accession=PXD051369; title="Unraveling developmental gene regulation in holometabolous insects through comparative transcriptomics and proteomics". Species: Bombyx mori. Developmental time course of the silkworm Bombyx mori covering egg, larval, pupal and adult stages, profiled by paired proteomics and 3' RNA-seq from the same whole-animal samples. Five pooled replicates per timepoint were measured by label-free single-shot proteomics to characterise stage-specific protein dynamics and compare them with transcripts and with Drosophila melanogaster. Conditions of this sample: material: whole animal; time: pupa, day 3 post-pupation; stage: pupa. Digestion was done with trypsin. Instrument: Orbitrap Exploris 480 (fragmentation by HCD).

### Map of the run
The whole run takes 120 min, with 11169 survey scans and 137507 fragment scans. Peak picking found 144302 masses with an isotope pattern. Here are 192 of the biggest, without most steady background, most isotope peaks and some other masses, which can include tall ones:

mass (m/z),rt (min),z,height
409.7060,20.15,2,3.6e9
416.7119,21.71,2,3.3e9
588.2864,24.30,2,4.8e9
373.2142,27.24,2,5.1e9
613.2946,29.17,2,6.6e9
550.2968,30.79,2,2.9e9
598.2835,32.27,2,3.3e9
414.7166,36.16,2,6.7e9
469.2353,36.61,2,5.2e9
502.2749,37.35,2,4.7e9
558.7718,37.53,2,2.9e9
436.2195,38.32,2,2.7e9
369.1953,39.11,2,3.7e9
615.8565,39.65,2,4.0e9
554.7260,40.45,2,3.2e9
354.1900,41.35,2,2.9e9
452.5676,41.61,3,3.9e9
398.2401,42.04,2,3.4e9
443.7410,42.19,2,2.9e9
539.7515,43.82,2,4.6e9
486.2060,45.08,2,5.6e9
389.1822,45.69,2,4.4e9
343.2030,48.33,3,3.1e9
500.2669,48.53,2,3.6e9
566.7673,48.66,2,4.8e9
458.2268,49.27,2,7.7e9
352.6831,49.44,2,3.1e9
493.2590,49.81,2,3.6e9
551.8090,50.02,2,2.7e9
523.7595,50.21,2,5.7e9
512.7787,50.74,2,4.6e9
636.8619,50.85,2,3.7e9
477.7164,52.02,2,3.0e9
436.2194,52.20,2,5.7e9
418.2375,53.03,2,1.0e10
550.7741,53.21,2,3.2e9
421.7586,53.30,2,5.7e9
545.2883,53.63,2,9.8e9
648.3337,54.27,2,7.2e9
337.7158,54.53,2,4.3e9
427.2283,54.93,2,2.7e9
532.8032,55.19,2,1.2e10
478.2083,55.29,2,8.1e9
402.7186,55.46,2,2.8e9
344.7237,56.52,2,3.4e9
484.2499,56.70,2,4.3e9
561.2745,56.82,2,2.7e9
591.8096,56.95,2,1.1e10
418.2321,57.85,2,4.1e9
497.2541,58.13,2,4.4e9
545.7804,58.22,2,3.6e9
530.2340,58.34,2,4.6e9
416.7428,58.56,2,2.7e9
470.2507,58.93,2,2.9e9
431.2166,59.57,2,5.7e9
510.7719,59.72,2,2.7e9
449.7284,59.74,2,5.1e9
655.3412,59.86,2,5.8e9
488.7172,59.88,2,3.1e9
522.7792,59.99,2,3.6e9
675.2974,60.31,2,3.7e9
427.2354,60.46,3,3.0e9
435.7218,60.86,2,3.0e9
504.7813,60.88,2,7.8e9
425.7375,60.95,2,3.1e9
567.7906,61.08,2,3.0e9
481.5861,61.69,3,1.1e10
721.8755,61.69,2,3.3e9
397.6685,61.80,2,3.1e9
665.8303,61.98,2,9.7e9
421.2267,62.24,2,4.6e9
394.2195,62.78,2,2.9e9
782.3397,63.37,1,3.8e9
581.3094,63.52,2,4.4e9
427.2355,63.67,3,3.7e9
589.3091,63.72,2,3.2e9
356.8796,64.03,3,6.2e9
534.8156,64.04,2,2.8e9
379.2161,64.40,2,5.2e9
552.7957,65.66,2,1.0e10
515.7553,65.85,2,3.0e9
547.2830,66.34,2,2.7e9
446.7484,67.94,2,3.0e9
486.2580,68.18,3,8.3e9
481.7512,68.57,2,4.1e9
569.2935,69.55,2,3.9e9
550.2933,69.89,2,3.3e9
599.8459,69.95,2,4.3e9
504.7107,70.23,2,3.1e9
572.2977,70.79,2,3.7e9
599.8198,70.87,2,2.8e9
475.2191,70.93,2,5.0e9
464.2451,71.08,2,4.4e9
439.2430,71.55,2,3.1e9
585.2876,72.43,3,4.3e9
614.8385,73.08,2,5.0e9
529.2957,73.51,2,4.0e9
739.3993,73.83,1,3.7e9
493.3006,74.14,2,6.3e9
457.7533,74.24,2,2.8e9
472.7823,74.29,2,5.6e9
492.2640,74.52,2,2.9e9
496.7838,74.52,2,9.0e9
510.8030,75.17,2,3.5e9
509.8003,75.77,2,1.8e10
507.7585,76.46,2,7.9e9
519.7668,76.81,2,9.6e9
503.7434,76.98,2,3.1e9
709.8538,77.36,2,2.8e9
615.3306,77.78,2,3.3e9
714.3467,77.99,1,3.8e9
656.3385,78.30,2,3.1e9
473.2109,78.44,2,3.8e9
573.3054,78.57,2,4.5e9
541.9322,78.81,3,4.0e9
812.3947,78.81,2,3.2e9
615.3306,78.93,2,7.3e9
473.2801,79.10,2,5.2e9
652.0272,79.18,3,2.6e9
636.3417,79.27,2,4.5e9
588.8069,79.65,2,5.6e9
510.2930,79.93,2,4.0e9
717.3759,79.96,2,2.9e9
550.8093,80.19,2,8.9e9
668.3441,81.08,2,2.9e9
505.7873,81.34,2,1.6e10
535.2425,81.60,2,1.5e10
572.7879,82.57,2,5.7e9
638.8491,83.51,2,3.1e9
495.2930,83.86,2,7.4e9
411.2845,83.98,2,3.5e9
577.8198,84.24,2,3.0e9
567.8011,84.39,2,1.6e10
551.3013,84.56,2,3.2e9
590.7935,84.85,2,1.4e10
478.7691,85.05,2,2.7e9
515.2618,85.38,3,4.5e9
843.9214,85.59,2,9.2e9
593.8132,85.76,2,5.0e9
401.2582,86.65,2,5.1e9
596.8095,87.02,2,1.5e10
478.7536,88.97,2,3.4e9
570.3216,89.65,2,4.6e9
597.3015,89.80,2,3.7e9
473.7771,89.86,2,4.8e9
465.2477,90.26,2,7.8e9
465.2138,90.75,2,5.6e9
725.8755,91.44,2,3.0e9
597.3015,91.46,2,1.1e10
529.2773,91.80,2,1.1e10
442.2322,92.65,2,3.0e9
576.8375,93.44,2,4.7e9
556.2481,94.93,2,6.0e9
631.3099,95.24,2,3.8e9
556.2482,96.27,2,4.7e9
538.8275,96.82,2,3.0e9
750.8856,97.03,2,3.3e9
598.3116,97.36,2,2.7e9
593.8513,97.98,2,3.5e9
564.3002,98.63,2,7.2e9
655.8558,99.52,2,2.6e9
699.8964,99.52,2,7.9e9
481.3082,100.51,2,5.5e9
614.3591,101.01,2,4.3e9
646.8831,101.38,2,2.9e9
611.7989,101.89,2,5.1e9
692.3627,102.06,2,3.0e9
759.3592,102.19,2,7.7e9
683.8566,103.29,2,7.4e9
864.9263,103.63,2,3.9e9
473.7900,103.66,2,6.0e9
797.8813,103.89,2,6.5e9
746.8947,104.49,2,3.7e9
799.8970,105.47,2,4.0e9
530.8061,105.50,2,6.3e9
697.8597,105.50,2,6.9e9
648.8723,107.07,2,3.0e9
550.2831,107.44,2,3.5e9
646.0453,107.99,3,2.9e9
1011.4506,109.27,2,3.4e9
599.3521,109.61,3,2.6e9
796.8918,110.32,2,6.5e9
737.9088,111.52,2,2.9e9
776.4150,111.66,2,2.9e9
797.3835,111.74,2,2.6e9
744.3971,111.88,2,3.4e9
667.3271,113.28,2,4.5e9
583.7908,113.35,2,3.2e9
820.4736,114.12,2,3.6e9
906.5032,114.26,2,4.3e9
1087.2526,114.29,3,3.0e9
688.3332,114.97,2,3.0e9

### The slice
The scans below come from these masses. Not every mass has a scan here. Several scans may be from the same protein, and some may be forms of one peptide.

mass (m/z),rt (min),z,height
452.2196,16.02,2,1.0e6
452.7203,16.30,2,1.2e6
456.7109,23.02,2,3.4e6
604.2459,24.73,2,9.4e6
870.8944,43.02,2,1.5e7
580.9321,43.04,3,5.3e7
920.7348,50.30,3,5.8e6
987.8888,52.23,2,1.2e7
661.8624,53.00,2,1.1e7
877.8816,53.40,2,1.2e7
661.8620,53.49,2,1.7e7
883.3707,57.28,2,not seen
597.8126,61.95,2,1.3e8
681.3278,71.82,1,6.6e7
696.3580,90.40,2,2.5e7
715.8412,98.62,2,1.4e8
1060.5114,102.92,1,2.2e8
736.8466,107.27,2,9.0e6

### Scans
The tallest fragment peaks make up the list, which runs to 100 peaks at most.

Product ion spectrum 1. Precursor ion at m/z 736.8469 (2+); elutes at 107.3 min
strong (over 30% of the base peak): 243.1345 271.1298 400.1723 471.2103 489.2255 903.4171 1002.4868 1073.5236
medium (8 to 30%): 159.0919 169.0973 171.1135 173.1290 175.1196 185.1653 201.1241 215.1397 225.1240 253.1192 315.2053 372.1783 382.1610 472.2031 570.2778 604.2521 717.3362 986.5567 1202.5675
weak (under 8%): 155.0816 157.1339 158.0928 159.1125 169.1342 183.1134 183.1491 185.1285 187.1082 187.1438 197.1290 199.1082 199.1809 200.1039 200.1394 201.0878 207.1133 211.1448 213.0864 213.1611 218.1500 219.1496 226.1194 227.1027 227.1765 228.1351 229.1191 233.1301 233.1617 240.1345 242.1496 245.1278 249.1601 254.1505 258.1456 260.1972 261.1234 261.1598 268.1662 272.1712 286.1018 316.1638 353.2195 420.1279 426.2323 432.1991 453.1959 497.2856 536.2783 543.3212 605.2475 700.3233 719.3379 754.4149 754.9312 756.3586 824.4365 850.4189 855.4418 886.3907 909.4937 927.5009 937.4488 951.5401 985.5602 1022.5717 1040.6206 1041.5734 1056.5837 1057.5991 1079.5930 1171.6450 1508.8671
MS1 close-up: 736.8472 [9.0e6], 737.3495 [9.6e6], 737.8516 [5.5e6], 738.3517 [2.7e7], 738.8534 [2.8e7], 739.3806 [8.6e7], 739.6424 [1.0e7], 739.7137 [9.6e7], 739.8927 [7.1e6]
Proposed sequence: (ac)-DLEAVWLDGPC(cam)R
ID confidence: leaning, 70%
Source protein: Hemocytin (P98092), if the peptide is right
Ion assignments: 175.1196 -> y1, 432.1991 -> y3, 489.2255 -> y4, 604.2521 -> y5, 717.3362 -> y6, 903.4171 -> y7, 1002.4868 -> y8, 1073.5236 -> y9, 1202.5675 -> y10, 271.1298 -> b2, 400.1723 -> b3, 471.2103 -> b4, 570.2778 -> b5, 756.3586 -> b6, 158.0928 -> y1-NH3, 472.2031 -> y4-NH3, 886.3907 -> y7-NH3, 253.1192 -> b2-H2O, 382.1610 -> b3-H2O, 453.1959 -> b4-H2O, 243.1345 -> a2, 372.1783 -> a3, 155.0816 -> int. GP, 171.1135 -> int. AV, 201.0878 -> int. EA, 201.1241 -> int. LD-CO, 229.1191 -> int. LD, 159.0919 -> imm. W

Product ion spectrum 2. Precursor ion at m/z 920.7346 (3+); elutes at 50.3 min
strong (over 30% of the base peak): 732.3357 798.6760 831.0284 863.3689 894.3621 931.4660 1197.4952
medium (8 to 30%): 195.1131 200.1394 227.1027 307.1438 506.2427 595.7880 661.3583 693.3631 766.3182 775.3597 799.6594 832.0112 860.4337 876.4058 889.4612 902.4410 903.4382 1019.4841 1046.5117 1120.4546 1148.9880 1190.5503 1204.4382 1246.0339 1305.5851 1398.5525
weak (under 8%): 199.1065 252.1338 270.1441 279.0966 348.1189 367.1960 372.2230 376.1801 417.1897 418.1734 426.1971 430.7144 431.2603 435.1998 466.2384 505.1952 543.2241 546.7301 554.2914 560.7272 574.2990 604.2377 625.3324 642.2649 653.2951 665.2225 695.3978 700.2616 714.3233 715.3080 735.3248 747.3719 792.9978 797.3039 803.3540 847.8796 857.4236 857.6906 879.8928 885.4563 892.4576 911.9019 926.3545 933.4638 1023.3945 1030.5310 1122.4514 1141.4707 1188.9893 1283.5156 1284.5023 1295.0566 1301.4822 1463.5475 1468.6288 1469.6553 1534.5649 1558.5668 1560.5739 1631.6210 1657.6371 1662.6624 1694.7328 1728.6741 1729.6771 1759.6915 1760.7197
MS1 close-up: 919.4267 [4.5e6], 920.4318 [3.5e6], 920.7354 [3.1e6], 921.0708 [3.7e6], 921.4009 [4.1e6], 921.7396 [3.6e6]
Proposed sequence: TAPPPPGQC(cam)C(cam)PEYDC(cam)VAKPEAQC(cam)K
ID confidence: confident, 98%
Source protein: Hemocytin (P98092)
Ion assignments: 307.1438 -> y2, 435.1998 -> y3, 506.2427 -> y4, 732.3357 -> y6, 860.4337 -> y7, 430.7144 -> y7^2, 931.4660 -> y8, 466.2384 -> y8^2, 1030.5310 -> y9, 1190.5503 -> y10, 595.7880 -> y10^2, 1305.5851 -> y11, 653.2951 -> y11^2, 1468.6288 -> y12, 1694.7328 -> y14, 847.8796 -> y14^2, 1148.9880 -> y19^2, 1197.4952 -> y20^2, 1246.0339 -> y21^2, 863.3689 -> y22^3, 270.1441 -> b3, 367.1960 -> b4, 417.1897 -> y3-H2O, 418.1734 -> y3-NH3, 714.3233 -> y6-H2O, 715.3080 -> y6-NH3, 1188.9893 -> y20-NH3^2, 252.1338 -> b3-H2O, 426.1971 -> int. PEAQ, 505.1952 -> int. PEYD, 574.2990 -> int. PPPPGQ, 665.2225 -> int. PEYDC(cam)

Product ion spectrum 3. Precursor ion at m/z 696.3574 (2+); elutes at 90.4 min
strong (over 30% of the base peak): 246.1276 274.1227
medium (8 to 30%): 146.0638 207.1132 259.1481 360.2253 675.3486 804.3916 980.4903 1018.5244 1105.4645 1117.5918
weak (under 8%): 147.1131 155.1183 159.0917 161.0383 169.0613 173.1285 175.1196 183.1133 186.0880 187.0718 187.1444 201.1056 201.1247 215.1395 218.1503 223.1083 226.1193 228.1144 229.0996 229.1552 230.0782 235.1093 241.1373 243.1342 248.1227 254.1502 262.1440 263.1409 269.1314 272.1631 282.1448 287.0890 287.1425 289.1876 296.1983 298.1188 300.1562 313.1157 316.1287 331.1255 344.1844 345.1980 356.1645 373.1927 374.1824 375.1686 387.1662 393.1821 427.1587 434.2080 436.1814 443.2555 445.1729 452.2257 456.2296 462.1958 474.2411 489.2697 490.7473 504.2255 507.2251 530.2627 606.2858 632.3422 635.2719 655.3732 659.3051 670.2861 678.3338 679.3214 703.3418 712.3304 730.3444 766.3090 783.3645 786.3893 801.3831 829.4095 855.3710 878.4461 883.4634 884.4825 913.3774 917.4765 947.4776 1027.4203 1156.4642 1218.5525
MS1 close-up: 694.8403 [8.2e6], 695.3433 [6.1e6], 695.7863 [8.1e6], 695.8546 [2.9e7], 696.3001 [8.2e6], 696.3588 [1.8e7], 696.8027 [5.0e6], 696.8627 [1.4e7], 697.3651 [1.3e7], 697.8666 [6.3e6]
Proposed sequence: C(cam)IVTLEWEAAAK picked at isotope +1
ID confidence: confident, 99%
Source protein: Hemocytin (P98092)
Ion assignments: 147.1131 -> y1, 218.1503 -> y2, 289.1876 -> y3, 360.2253 -> y4, 489.2697 -> y5, 675.3486 -> y6, 804.3916 -> y7, 917.4765 -> y8, 1018.5244 -> y9, 1117.5918 -> y10, 274.1227 -> b2, 373.1927 -> b3, 474.2411 -> b4, 201.1247 -> y2-NH3, 272.1631 -> y3-NH3, 456.2296 -> b4-H2O, 246.1276 -> a2, 345.1980 -> a3, 187.1444 -> int. TL-CO, 215.1395 -> int. TL, 243.1342 -> int. LE, 298.1188 -> int. EW-H2O, 316.1287 -> int. EW, 344.1844 -> int. TLE, 387.1662 -> int. WEA, 445.1729 -> int. EWE, 530.2627 -> int. TLEW, 159.0917 -> imm. W

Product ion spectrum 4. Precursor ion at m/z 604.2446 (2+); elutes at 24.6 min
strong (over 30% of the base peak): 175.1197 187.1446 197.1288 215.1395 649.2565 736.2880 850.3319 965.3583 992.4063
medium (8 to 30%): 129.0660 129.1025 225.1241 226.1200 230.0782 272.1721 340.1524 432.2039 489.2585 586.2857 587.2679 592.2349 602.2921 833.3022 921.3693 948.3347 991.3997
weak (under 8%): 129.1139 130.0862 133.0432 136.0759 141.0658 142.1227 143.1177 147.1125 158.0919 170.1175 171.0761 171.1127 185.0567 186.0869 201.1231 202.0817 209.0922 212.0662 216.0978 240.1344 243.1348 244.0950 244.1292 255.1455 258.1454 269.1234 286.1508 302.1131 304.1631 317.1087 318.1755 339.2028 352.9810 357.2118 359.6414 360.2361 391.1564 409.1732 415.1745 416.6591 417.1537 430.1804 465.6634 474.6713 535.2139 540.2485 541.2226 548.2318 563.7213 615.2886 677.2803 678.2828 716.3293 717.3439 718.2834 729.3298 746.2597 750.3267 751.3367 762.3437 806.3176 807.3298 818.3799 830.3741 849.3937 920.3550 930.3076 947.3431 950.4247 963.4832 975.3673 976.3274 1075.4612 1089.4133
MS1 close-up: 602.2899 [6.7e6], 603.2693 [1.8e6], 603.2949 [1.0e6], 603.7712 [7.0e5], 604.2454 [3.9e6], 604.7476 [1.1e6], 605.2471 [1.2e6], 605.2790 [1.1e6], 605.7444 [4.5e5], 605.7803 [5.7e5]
Proposed sequence: EIDNSGC(cam)C(cam)PR
ID confidence: confident, 99%
Source protein: Hemocytin (P98092)
Ion assignments: 175.1197 -> y1, 272.1721 -> y2, 432.2039 -> y3, 592.2349 -> y4, 649.2565 -> y5, 736.2880 -> y6, 850.3319 -> y7, 965.3583 -> y8, 243.1348 -> b2, 158.0919 -> y1-NH3, 255.1455 -> y2-NH3, 415.1745 -> y3-NH3, 718.2834 -> y6-H2O, 359.6414 -> y6-H2O^2, 833.3022 -> y7-NH3, 417.1537 -> y7-NH3^2, 947.3431 -> y8-H2O, 948.3347 -> y8-NH3, 474.6713 -> y8-NH3^2, 225.1241 -> b2-H2O, 340.1524 -> b3-H2O, 541.2226 -> b5-H2O, 215.1395 -> a2, 202.0817 -> int. NS, 230.0782 -> int. DN, 317.1087 -> int. DNS, 129.1139 -> imm. R, 133.0432 -> imm. C(cam)

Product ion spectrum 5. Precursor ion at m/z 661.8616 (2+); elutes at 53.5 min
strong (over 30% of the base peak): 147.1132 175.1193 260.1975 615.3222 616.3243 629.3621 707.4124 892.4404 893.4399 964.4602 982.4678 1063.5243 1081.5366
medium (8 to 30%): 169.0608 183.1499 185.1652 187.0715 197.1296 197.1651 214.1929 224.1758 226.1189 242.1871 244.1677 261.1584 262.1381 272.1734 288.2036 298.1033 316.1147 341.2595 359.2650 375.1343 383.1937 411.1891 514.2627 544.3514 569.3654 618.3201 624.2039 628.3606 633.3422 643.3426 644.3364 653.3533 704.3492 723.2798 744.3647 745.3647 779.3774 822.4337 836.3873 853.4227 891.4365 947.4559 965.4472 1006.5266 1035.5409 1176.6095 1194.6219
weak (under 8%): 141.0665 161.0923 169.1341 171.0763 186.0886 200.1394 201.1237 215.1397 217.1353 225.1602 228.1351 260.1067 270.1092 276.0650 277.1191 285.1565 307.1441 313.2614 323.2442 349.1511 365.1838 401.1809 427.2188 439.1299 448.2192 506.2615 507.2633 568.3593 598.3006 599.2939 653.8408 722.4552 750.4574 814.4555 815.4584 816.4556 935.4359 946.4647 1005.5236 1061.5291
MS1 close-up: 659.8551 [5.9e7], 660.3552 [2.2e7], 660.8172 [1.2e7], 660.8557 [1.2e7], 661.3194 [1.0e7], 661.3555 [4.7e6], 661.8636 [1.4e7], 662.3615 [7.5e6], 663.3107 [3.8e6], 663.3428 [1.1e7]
Proposed sequence: KIVC(cam)DYGQVLK
ID confidence: confident, 99%
Source protein: Hemocytin (P98092)
Ion assignments: 147.1132 -> y1, 260.1975 -> y2, 359.2650 -> y3, 544.3514 -> y5, 707.4124 -> y6, 822.4337 -> y7, 982.4678 -> y8, 1081.5366 -> y9, 1194.6219 -> y10, 242.1871 -> b2, 341.2595 -> b3, 779.3774 -> b6, 836.3873 -> b7, 964.4602 -> b8, 1063.5243 -> b9, 1176.6095 -> b10, 965.4472 -> y8-NH3, 224.1758 -> b2-H2O, 225.1602 -> b2-NH3, 323.2442 -> b3-H2O, 598.3006 -> b5-H2O, 599.2939 -> b5-NH3, 214.1929 -> a2, 313.2614 -> a3, 653.3533 -> precursor-NH3^2, 186.0886 -> int. GQ, 200.1394 -> int. QV-CO, 228.1351 -> int. QV, 260.1067 -> int. VC(cam), 276.0650 -> int. C(cam)D, 285.1565 -> int. GQV, 349.1511 -> int. YGQ, 375.1343 -> int. VC(cam)D, 439.1299 -> int. C(cam)DY, 448.2192 -> int. YGQV

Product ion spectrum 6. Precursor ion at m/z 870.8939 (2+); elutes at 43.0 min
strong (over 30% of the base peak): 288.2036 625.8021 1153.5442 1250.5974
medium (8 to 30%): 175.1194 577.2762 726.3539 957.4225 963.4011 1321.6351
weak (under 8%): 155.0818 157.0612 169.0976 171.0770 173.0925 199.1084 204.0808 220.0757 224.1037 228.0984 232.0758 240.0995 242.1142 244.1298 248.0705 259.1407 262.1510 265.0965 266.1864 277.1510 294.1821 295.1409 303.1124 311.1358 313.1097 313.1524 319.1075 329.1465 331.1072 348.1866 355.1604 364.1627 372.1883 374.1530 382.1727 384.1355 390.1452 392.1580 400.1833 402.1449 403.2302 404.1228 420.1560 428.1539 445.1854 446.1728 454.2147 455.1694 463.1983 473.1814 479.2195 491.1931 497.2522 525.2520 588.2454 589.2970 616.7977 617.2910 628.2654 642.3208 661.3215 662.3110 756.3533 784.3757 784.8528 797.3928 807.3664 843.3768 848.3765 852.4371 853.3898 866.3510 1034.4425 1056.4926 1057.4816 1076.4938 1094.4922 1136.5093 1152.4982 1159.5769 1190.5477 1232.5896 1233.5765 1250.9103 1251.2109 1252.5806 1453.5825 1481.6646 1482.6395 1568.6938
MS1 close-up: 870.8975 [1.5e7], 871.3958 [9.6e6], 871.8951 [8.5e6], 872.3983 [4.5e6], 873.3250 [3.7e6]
Proposed sequence: ATSC(cam)APPVC(cam)AHGEDLR
ID confidence: confident, 99%
Source protein: Hemocytin (P98092)
Ion assignments: 175.1194 -> y1, 288.2036 -> y2, 403.2302 -> y3, 589.2970 -> y5, 726.3539 -> y6, 797.3928 -> y7, 957.4225 -> y8, 479.2195 -> y8^2, 1056.4926 -> y9, 1153.5442 -> y10, 577.2762 -> y10^2, 1250.5974 -> y11, 625.8021 -> y11^2, 1321.6351 -> y12, 661.3215 -> y12^2, 1481.6646 -> y13, 1568.6938 -> y14, 784.8528 -> y14^2, 173.0925 -> b2, 420.1560 -> b4, 491.1931 -> b5, 588.2454 -> b6, 1152.4982 -> b11, 1453.5825 -> b14, 1136.5093 -> y10-NH3, 1232.5896 -> y11-H2O, 1233.5765 -> y11-NH3, 616.7977 -> y11-H2O^2, 617.2910 -> y11-NH3^2, 155.0818 -> b2-H2O, 242.1142 -> b3-H2O, 402.1449 -> b4-H2O, 473.1814 -> b5-H2O, 392.1580 -> a4, 463.1983 -> a5, 169.0976 -> int. AP, 204.0808 -> int. C(cam)A-CO, 220.0757 -> int. SC(cam)-CO, 232.0758 -> int. C(cam)A, 248.0705 -> int. SC(cam), 294.1821 -> int. PPV, 319.1075 -> int. SC(cam)A, 454.2147 -> int. PPVC(cam), 525.2520 -> int. PPVC(cam)A, 662.3110 -> int. PPVC(cam)AH

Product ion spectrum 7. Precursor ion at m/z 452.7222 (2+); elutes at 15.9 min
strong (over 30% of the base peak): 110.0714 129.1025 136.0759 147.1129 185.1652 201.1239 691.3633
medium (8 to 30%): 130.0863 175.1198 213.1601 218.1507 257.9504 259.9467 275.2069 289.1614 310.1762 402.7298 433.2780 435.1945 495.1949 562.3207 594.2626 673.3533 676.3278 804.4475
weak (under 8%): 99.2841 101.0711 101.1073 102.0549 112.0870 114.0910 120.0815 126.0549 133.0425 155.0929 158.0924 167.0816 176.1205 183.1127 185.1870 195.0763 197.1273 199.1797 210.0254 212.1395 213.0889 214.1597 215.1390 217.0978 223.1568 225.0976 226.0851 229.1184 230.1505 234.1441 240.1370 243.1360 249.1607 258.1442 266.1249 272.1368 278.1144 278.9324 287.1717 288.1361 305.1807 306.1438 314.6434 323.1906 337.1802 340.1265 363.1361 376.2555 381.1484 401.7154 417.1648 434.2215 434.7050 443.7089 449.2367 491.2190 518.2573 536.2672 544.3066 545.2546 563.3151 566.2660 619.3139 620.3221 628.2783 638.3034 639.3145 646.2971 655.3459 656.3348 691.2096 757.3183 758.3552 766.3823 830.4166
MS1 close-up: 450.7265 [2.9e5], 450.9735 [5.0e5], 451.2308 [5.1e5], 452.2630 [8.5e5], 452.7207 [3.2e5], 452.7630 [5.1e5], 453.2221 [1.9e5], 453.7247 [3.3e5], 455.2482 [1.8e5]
Proposed sequence: HQDNVYK picked at isotope +1
ID confidence: fairly confident, 95%
Source protein: Hemocytin (P98092)
Ion assignments: 147.1129 -> y1, 310.1762 -> y2, 266.1249 -> b2, 381.1484 -> b3, 495.1949 -> b4, 594.2626 -> b5, 129.1025 -> y1-H2O, 130.0863 -> y1-NH3, 566.2660 -> a5, 443.7089 -> precursor-NH3^2, 101.0711 -> imm. Q, 101.1073 -> imm. K, 110.0714 -> imm. H, 136.0759 -> imm. Y

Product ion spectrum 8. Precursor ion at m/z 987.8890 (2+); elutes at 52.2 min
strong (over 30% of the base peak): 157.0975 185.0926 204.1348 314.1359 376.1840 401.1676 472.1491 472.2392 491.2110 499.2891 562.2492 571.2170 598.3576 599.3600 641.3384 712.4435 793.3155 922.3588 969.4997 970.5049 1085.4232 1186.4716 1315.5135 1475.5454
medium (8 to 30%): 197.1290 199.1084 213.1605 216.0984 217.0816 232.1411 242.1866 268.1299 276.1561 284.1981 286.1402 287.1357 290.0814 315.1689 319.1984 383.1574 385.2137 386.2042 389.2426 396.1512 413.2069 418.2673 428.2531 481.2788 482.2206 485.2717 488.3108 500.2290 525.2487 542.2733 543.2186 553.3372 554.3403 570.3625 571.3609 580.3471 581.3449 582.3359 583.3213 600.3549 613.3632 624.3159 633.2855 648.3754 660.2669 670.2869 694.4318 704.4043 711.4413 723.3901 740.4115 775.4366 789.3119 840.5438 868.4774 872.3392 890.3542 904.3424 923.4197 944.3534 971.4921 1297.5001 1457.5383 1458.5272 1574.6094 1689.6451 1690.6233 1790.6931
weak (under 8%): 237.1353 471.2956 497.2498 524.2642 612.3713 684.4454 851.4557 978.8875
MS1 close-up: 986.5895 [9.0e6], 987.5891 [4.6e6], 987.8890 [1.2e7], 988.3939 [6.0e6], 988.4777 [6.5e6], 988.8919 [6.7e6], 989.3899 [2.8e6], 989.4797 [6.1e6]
Proposed sequence: SPTDVC(cam)ETYEC(cam)AADGDGK
ID confidence: confident, 99%
Source protein: Hemocytin (P98092)
Ion assignments: 204.1348 -> y2, 376.1840 -> y4, 491.2110 -> y5, 562.2492 -> y6, 633.2855 -> y7, 793.3155 -> y8, 922.3588 -> y9, 1085.4232 -> y10, 543.2186 -> y10^2, 1186.4716 -> y11, 1315.5135 -> y12, 1475.5454 -> y13, 1574.6094 -> y14, 1689.6451 -> y15, 1790.6931 -> y16, 185.0926 -> b2, 286.1402 -> b3, 401.1676 -> b4, 660.2669 -> b6, 789.3119 -> b7, 890.3542 -> b8, 904.3424 -> y9-H2O, 1297.5001 -> y12-H2O, 1457.5383 -> y13-H2O, 1458.5272 -> y13-NH3, 268.1299 -> b3-H2O, 383.1574 -> b4-H2O, 482.2206 -> b5-H2O, 157.0975 -> a2, 978.8875 -> precursor-H2O^2, 199.1084 -> int. PT, 217.0816 -> int. TD, 290.0814 -> int. C(cam)E, 314.1359 -> int. PTD, 413.2069 -> int. PTDV

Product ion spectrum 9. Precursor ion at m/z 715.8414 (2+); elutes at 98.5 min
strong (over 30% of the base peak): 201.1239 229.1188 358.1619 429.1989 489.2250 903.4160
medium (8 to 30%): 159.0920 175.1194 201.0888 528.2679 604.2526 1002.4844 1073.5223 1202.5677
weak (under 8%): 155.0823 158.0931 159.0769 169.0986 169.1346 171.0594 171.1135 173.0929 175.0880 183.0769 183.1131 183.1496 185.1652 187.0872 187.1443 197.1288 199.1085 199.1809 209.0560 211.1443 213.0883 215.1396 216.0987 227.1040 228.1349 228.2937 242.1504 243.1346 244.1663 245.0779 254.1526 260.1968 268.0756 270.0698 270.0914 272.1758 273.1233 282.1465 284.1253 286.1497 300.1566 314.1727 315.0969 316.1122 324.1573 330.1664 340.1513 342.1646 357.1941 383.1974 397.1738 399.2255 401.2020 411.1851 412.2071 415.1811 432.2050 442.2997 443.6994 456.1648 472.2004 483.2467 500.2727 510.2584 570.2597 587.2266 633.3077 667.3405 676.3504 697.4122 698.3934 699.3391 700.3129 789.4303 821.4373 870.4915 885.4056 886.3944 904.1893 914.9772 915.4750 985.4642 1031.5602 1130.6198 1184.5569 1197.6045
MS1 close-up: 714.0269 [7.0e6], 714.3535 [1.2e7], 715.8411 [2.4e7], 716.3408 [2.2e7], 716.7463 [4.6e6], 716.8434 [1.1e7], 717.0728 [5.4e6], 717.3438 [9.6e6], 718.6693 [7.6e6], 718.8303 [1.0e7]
Proposed sequence: DLEAVWLDGPC(cam)R
ID confidence: confident, 99%
Source protein: Hemocytin (P98092)
Ion assignments: 175.1194 -> y1, 432.2050 -> y3, 489.2250 -> y4, 604.2526 -> y5, 903.4160 -> y7, 1002.4844 -> y8, 1073.5223 -> y9, 1202.5677 -> y10, 229.1188 -> b2, 358.1619 -> b3, 429.1989 -> b4, 528.2679 -> b5, 158.0931 -> y1-NH3, 415.1811 -> y3-NH3, 472.2004 -> y4-NH3, 587.2266 -> y5-NH3, 700.3129 -> y6-NH3, 885.4056 -> y7-H2O, 886.3944 -> y7-NH3, 443.6994 -> y7-NH3^2, 985.4642 -> y8-NH3, 1184.5569 -> y10-H2O, 340.1513 -> b3-H2O, 411.1851 -> b4-H2O, 510.2584 -> b5-H2O, 201.1239 -> a2, 330.1664 -> a3, 401.2020 -> a4, 500.2727 -> a5, 155.0823 -> int. GP, 171.1135 -> int. AV, 173.0929 -> int. EA-CO, 183.0769 -> int. EA-H2O, 201.0888 -> int. EA, 215.1396 -> int. LE-CO, 243.1346 -> int. LE, 282.1465 -> int. EAV-H2O, 300.1566 -> int. EAV, 314.1727 -> int. LEA, 357.1941 -> int. AVW, 159.0920 -> imm. W

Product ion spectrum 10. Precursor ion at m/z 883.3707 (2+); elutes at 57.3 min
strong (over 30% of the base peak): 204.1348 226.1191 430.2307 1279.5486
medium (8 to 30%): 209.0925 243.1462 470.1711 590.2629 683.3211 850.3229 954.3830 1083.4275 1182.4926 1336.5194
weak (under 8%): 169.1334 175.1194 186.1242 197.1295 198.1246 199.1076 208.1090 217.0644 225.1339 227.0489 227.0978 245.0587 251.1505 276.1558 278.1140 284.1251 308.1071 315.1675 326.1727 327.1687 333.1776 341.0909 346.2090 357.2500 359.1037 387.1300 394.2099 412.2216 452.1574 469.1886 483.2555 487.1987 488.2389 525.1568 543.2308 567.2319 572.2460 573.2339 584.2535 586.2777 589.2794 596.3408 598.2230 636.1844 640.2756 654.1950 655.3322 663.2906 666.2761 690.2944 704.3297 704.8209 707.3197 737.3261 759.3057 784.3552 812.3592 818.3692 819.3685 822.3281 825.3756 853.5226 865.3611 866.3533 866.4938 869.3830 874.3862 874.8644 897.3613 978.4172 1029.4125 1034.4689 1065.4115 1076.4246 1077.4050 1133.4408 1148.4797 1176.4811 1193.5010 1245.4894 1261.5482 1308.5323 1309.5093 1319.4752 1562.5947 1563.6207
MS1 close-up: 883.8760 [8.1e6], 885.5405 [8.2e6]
Proposed sequence: C(pyrocam)TNKPVEGC(cam)FC(cam)PEGK
ID confidence: leaning, 75%
Source protein: Hemocytin (P98092), if the peptide is right
Ion assignments: 204.1348 -> y2, 333.1776 -> y3, 430.2307 -> y4, 590.2629 -> y5, 737.3261 -> y6, 897.3613 -> y7, 954.3830 -> y8, 1083.4275 -> y9, 1182.4926 -> y10, 1279.5486 -> y11, 640.2756 -> y11^2, 704.3297 -> y12^2, 245.0587 -> b2, 359.1037 -> b3, 487.1987 -> b4, 584.2535 -> b5, 683.3211 -> b6, 812.3592 -> b7, 869.3830 -> b8, 1029.4125 -> b9, 1176.4811 -> b10, 1336.5194 -> b11, 1562.5947 -> b13, 186.1242 -> y2-H2O, 315.1675 -> y3-H2O, 412.2216 -> y4-H2O, 572.2460 -> y5-H2O, 573.2339 -> y5-NH3, 1065.4115 -> y9-H2O, 1261.5482 -> y11-H2O, 227.0489 -> b2-H2O, 341.0909 -> b3-H2O, 469.1886 -> b4-H2O, 470.1711 -> b4-NH3, 567.2319 -> b5-NH3, 1319.4752 -> b11-NH3, 217.0644 -> a2, 874.8644 -> precursor-NH3^2, 169.1334 -> int. PV-CO, 197.1295 -> int. PV, 243.1462 -> int. NK, 284.1251 -> int. PEG, 308.1071 -> int. C(cam)F, 326.1727 -> int. PVE, 525.1568 -> int. GC(cam)FC(cam), 690.2944 -> int. PVEGC(cam)F

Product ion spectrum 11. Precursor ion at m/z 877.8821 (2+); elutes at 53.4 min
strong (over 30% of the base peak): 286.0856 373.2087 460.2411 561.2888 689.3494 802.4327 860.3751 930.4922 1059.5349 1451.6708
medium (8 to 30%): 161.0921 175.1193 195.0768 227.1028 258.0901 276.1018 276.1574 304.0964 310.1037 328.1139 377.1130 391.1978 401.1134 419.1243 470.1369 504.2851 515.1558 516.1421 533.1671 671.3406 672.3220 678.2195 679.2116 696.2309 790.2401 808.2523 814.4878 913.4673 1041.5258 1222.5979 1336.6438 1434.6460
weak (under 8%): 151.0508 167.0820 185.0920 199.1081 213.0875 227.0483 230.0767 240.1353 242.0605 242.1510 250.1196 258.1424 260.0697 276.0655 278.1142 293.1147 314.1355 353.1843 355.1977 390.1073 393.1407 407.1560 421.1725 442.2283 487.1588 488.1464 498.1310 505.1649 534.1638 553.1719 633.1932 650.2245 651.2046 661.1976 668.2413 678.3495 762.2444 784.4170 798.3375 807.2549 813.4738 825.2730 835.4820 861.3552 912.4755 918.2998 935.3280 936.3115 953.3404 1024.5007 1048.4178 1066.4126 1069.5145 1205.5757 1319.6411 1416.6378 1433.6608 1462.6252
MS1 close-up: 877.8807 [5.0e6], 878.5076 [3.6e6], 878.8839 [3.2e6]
Proposed sequence: (ac)-TC(cam)DNYEQLQTSPEK
ID confidence: tentative, 60%
Source protein: Hemocytin (P98092), if the peptide is right
Ion assignments: 276.1574 -> y2, 373.2087 -> y3, 460.2411 -> y4, 561.2888 -> y5, 689.3494 -> y6, 802.4327 -> y7, 930.4922 -> y8, 1059.5349 -> y9, 1222.5979 -> y10, 1336.6438 -> y11, 1451.6708 -> y12, 304.0964 -> b2, 419.1243 -> b3, 533.1671 -> b4, 696.2309 -> b5, 825.2730 -> b6, 953.3404 -> b7, 1066.4126 -> b8, 258.1424 -> y2-H2O, 355.1977 -> y3-H2O, 442.2283 -> y4-H2O, 671.3406 -> y6-H2O, 672.3220 -> y6-NH3, 784.4170 -> y7-H2O, 912.4755 -> y8-H2O, 913.4673 -> y8-NH3, 1041.5258 -> y9-H2O, 1205.5757 -> y10-NH3, 1433.6608 -> y12-H2O, 1434.6460 -> y12-NH3, 286.0856 -> b2-H2O, 401.1134 -> b3-H2O, 515.1558 -> b4-H2O, 516.1421 -> b4-NH3, 678.2195 -> b5-H2O, 808.2523 -> b6-NH3, 935.3280 -> b7-H2O, 936.3115 -> b7-NH3, 276.1018 -> a2, 167.0820 -> int. SP-H2O, 185.0920 -> int. SP, 199.1081 -> int. PE-CO, 227.1028 -> int. PE, 230.0767 -> int. DN, 242.1510 -> int. QL, 250.1196 -> int. NY-CO, 276.0655 -> int. C(cam)D, 278.1142 -> int. NY, 293.1147 -> int. YE, 314.1355 -> int. SPE, 390.1073 -> int. C(cam)DN, 393.1407 -> int. DNY, 407.1560 -> int. NYE, 421.1725 -> int. YEQ, 553.1719 -> int. C(cam)DNY

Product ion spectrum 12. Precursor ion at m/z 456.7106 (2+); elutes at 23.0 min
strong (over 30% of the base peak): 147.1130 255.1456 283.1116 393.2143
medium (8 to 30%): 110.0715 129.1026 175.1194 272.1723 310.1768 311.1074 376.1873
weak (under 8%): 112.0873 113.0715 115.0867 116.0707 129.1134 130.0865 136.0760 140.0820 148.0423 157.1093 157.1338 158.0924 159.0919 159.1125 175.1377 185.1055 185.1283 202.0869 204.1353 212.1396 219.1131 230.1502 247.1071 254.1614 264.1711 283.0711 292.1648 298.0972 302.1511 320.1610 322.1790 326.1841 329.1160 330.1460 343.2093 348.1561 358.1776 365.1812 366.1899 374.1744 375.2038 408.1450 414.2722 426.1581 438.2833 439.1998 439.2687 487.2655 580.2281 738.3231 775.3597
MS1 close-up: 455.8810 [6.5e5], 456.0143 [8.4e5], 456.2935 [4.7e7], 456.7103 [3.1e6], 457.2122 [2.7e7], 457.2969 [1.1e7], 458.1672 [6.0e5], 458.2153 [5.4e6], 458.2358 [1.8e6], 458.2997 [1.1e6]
Proposed sequence: HC(cam)QPGWK
ID confidence: leaning, 70%
Source protein: Hemocytin (P98092), if the peptide is right
Ion assignments: 147.1130 -> y1, 487.2655 -> y4, 775.3597 -> y6, 298.0972 -> b2, 426.1581 -> b3, 580.2281 -> b5, 129.1026 -> y1-H2O, 130.0865 -> y1-NH3, 408.1450 -> b3-H2O, 110.0715 -> imm. H, 159.0919 -> imm. W

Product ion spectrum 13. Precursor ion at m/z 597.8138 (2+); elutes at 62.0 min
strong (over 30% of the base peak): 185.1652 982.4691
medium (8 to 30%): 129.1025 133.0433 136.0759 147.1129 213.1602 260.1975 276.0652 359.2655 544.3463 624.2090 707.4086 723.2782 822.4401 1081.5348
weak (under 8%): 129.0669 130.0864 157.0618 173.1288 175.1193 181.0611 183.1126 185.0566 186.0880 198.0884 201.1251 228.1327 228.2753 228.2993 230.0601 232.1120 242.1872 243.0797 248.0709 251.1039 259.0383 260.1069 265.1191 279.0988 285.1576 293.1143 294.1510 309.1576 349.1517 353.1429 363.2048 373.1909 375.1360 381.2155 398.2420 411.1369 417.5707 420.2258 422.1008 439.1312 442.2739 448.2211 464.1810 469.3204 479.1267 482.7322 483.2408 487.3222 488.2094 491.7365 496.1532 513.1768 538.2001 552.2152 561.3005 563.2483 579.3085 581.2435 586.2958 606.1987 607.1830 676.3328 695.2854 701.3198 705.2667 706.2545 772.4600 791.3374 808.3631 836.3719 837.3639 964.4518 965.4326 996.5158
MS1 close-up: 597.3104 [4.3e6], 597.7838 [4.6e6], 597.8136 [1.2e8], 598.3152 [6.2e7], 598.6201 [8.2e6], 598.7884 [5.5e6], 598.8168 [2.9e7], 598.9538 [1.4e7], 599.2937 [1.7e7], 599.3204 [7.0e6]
Against scan 5, this peptide measures about 128.10 Da lighter. Recurring here: that scan's y1, y2, y3, y5, y6, y7, y8 and y9. Shifted by that mass: that scan's b3 to 213.1602 (b2 here).
Proposed sequence: IVC(cam)DYGQVLK
ID confidence: confident, 99%
Source protein: Hemocytin (P98092)
Ion assignments: 147.1129 -> y1, 260.1975 -> y2, 359.2655 -> y3, 487.3222 -> y4, 544.3463 -> y5, 707.4086 -> y6, 822.4401 -> y7, 982.4691 -> y8, 491.7365 -> y8^2, 1081.5348 -> y9, 213.1602 -> b2, 373.1909 -> b3, 129.1025 -> y1-H2O, 130.0864 -> y1-NH3, 242.1872 -> y2-H2O, 964.4518 -> y8-H2O, 965.4326 -> y8-NH3, 482.7322 -> y8-H2O^2, 185.1652 -> a2, 186.0880 -> int. GQ, 228.1327 -> int. QV, 232.1120 -> int. VC(cam)-CO, 248.0709 -> int. C(cam)D-CO, 251.1039 -> int. DY-CO, 260.1069 -> int. VC(cam), 276.0652 -> int. C(cam)D, 279.0988 -> int. DY, 285.1576 -> int. GQV, 349.1517 -> int. YGQ, 375.1360 -> int. VC(cam)D, 398.2420 -> int. GQVL, 439.1312 -> int. C(cam)DY, 448.2211 -> int. YGQV, 464.1810 -> int. DYGQ, 496.1532 -> int. C(cam)DYG, 538.2001 -> int. VC(cam)DY, 133.0433 -> imm. C(cam), 136.0759 -> imm. Y

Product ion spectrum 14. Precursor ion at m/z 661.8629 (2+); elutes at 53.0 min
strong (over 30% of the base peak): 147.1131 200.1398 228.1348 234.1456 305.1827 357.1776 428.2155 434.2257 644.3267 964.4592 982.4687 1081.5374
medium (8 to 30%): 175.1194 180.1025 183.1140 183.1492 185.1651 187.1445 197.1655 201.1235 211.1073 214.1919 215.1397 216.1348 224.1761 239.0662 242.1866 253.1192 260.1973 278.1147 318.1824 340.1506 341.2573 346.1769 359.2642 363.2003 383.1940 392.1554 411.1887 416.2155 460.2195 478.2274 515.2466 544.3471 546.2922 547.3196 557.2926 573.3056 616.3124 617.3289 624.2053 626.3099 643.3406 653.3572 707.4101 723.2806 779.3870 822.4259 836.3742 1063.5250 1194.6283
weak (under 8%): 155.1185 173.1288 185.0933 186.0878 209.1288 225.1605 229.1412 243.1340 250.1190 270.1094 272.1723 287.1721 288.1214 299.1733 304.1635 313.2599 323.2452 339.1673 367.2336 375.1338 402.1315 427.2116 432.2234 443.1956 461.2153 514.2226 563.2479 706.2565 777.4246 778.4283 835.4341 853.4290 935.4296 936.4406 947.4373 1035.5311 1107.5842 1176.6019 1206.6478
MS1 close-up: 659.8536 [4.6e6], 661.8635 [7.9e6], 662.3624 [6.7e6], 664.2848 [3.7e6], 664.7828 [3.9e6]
Same precursor as scan 5. The peaks in common include that scan's y1, y2, y3, y5, y6, y8, y9 and y10.
Proposed sequence: KIVC(cam)DYGQVLK
ID confidence: confident, 99%
Source protein: Hemocytin (P98092)
Ion assignments: 147.1131 -> y1, 260.1973 -> y2, 359.2642 -> y3, 544.3471 -> y5, 707.4101 -> y6, 982.4687 -> y8, 1081.5374 -> y9, 1194.6283 -> y10, 242.1866 -> b2, 341.2573 -> b3, 616.3124 -> b5, 964.4592 -> b8, 1063.5250 -> b9, 1176.6019 -> b10, 224.1761 -> b2-H2O, 225.1605 -> b2-NH3, 323.2452 -> b3-H2O, 947.4373 -> b8-NH3, 214.1919 -> a2, 313.2599 -> a3, 1035.5311 -> a9, 375.1338 -> int. VC(cam)D

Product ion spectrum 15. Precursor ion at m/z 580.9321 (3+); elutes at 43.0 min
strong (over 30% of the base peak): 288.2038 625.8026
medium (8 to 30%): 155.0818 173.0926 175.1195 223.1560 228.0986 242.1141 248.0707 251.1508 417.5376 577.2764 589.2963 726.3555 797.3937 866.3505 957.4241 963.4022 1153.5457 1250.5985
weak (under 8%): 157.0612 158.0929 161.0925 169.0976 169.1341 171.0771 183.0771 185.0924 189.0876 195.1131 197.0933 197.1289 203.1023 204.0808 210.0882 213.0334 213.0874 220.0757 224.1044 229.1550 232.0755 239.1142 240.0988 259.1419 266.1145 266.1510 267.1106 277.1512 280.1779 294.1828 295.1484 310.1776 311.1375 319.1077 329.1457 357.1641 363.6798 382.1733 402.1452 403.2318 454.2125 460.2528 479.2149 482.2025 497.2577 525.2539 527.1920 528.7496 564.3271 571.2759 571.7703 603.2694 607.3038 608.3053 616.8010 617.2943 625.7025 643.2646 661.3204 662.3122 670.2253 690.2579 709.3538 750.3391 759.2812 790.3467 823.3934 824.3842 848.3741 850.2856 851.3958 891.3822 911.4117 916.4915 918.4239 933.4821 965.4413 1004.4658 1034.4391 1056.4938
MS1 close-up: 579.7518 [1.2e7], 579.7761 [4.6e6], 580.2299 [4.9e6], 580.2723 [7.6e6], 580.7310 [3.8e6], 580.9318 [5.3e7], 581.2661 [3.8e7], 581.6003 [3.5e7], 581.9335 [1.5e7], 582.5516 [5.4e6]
Same neutral mass as scan 6, in a different charge state and at about the same time. Recurring here: scan 6's y8, y8^2, y9, y10, y10^2, y11, y11^2 and y12^2.
Proposed sequence: ATSC(cam)APPVC(cam)AHGEDLR
ID confidence: confident, 99%
Source protein: Hemocytin (P98092)
Ion assignments: 175.1195 -> y1, 288.2038 -> y2, 403.2318 -> y3, 589.2963 -> y5, 295.1484 -> y5^2, 726.3555 -> y6, 363.6798 -> y6^2, 797.3937 -> y7, 957.4241 -> y8, 479.2149 -> y8^2, 1056.4938 -> y9, 528.7496 -> y9^2, 1153.5457 -> y10, 577.2764 -> y10^2, 1250.5985 -> y11, 625.8026 -> y11^2, 661.3204 -> y12^2, 173.0926 -> b2, 158.0929 -> y1-NH3, 616.8010 -> y11-H2O^2, 617.2943 -> y11-NH3^2, 155.0818 -> b2-H2O, 242.1141 -> b3-H2O, 402.1452 -> b4-H2O, 161.0925 -> int. TS-CO, 169.0976 -> int. AP, 169.1341 -> int. PV-CO, 171.0771 -> int. TS-H2O, 189.0876 -> int. TS, 195.1131 -> int. PP, 197.1289 -> int. PV, 204.0808 -> int. C(cam)A-CO, 220.0757 -> int. SC(cam)-CO, 232.0755 -> int. C(cam)A, 248.0707 -> int. SC(cam), 266.1510 -> int. APP, 294.1828 -> int. PPV, 319.1077 -> int. SC(cam)A, 454.2125 -> int. PPVC(cam), 525.2539 -> int. PPVC(cam)A, 662.3122 -> int. PPVC(cam)AH

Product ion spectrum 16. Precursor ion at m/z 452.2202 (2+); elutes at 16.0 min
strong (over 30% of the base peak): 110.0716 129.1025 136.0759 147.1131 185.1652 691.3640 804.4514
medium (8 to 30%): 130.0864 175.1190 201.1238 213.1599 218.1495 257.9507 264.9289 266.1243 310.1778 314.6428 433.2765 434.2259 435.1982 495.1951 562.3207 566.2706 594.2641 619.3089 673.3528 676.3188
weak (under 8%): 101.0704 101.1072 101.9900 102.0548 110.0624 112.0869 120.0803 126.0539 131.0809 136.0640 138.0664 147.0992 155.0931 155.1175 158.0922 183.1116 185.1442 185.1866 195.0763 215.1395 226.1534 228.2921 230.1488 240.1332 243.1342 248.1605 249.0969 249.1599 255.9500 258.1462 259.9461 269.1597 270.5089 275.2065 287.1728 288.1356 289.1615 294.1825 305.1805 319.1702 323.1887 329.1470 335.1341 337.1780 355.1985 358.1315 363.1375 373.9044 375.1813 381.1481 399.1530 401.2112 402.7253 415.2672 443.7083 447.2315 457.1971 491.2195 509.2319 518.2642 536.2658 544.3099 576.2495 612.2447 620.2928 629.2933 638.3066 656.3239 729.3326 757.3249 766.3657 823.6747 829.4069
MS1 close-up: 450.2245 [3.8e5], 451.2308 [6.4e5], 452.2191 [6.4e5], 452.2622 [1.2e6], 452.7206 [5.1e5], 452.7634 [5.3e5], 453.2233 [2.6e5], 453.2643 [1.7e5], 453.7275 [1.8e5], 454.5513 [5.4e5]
Proposed sequence: HQDNVYK
ID confidence: confident, 99%
Source protein: Hemocytin (P98092)
Ion assignments: 147.1131 -> y1, 310.1778 -> y2, 638.3066 -> y5, 766.3657 -> y6, 266.1243 -> b2, 381.1481 -> b3, 495.1951 -> b4, 594.2641 -> b5, 757.3249 -> b6, 129.1025 -> y1-H2O, 130.0864 -> y1-NH3, 620.2928 -> y5-H2O, 375.1813 -> y6-NH3^2, 249.0969 -> b2-NH3, 363.1375 -> b3-H2O, 576.2495 -> b5-H2O, 566.2706 -> a5, 729.3326 -> a6, 443.7083 -> precursor-NH3^2, 329.1470 -> int. DNV, 101.0704 -> imm. Q, 101.1072 -> imm. K, 110.0716 -> imm. H, 136.0759 -> imm. Y

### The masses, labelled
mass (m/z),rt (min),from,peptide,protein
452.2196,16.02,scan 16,HQDNVYK,Hemocytin (P98092)
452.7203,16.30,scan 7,HQDNVYK picked at isotope +1,Hemocytin (P98092)
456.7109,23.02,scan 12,HC(cam)QPGWK (uncertain),"Hemocytin (P98092), if the peptide is right"
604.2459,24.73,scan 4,EIDNSGC(cam)C(cam)PR,Hemocytin (P98092)
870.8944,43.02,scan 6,ATSC(cam)APPVC(cam)AHGEDLR,Hemocytin (P98092)
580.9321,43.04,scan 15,ATSC(cam)APPVC(cam)AHGEDLR,Hemocytin (P98092)
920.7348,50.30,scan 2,TAPPPPGQC(cam)C(cam)PEYDC(cam)VAKPEAQC(cam)K,Hemocytin (P98092)
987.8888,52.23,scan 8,SPTDVC(cam)ETYEC(cam)AADGDGK,Hemocytin (P98092)
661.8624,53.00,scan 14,KIVC(cam)DYGQVLK,Hemocytin (P98092)
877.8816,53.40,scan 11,(ac)-TC(cam)DNYEQLQTSPEK (uncertain),"Hemocytin (P98092), if the peptide is right"
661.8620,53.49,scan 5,KIVC(cam)DYGQVLK,Hemocytin (P98092)
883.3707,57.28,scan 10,C(pyrocam)TNKPVEGC(cam)FC(cam)PEGK (uncertain),"Hemocytin (P98092), if the peptide is right"
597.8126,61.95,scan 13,IVC(cam)DYGQVLK,Hemocytin (P98092)
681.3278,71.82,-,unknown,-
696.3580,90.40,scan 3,C(cam)IVTLEWEAAAK picked at isotope +1,Hemocytin (P98092)
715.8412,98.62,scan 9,DLEAVWLDGPC(cam)R,Hemocytin (P98092)
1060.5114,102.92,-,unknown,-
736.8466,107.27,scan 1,(ac)-DLEAVWLDGPC(cam)R (uncertain),"Hemocytin (P98092), if the peptide is right"

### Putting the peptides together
- Scans 2, 3, 4, 5, 6, 7, 8, 9, 13, 14, 15 and 16: 9 peptides of Hemocytin (P98092). These scans cover residues 2323-2362, 2366-2376, 2416-2425, 2469-2480, 2495-2506, 2557-2563 and 2570-2587 of its 3133 residues. Scans 1, 10, 11 and 12 may belong here too.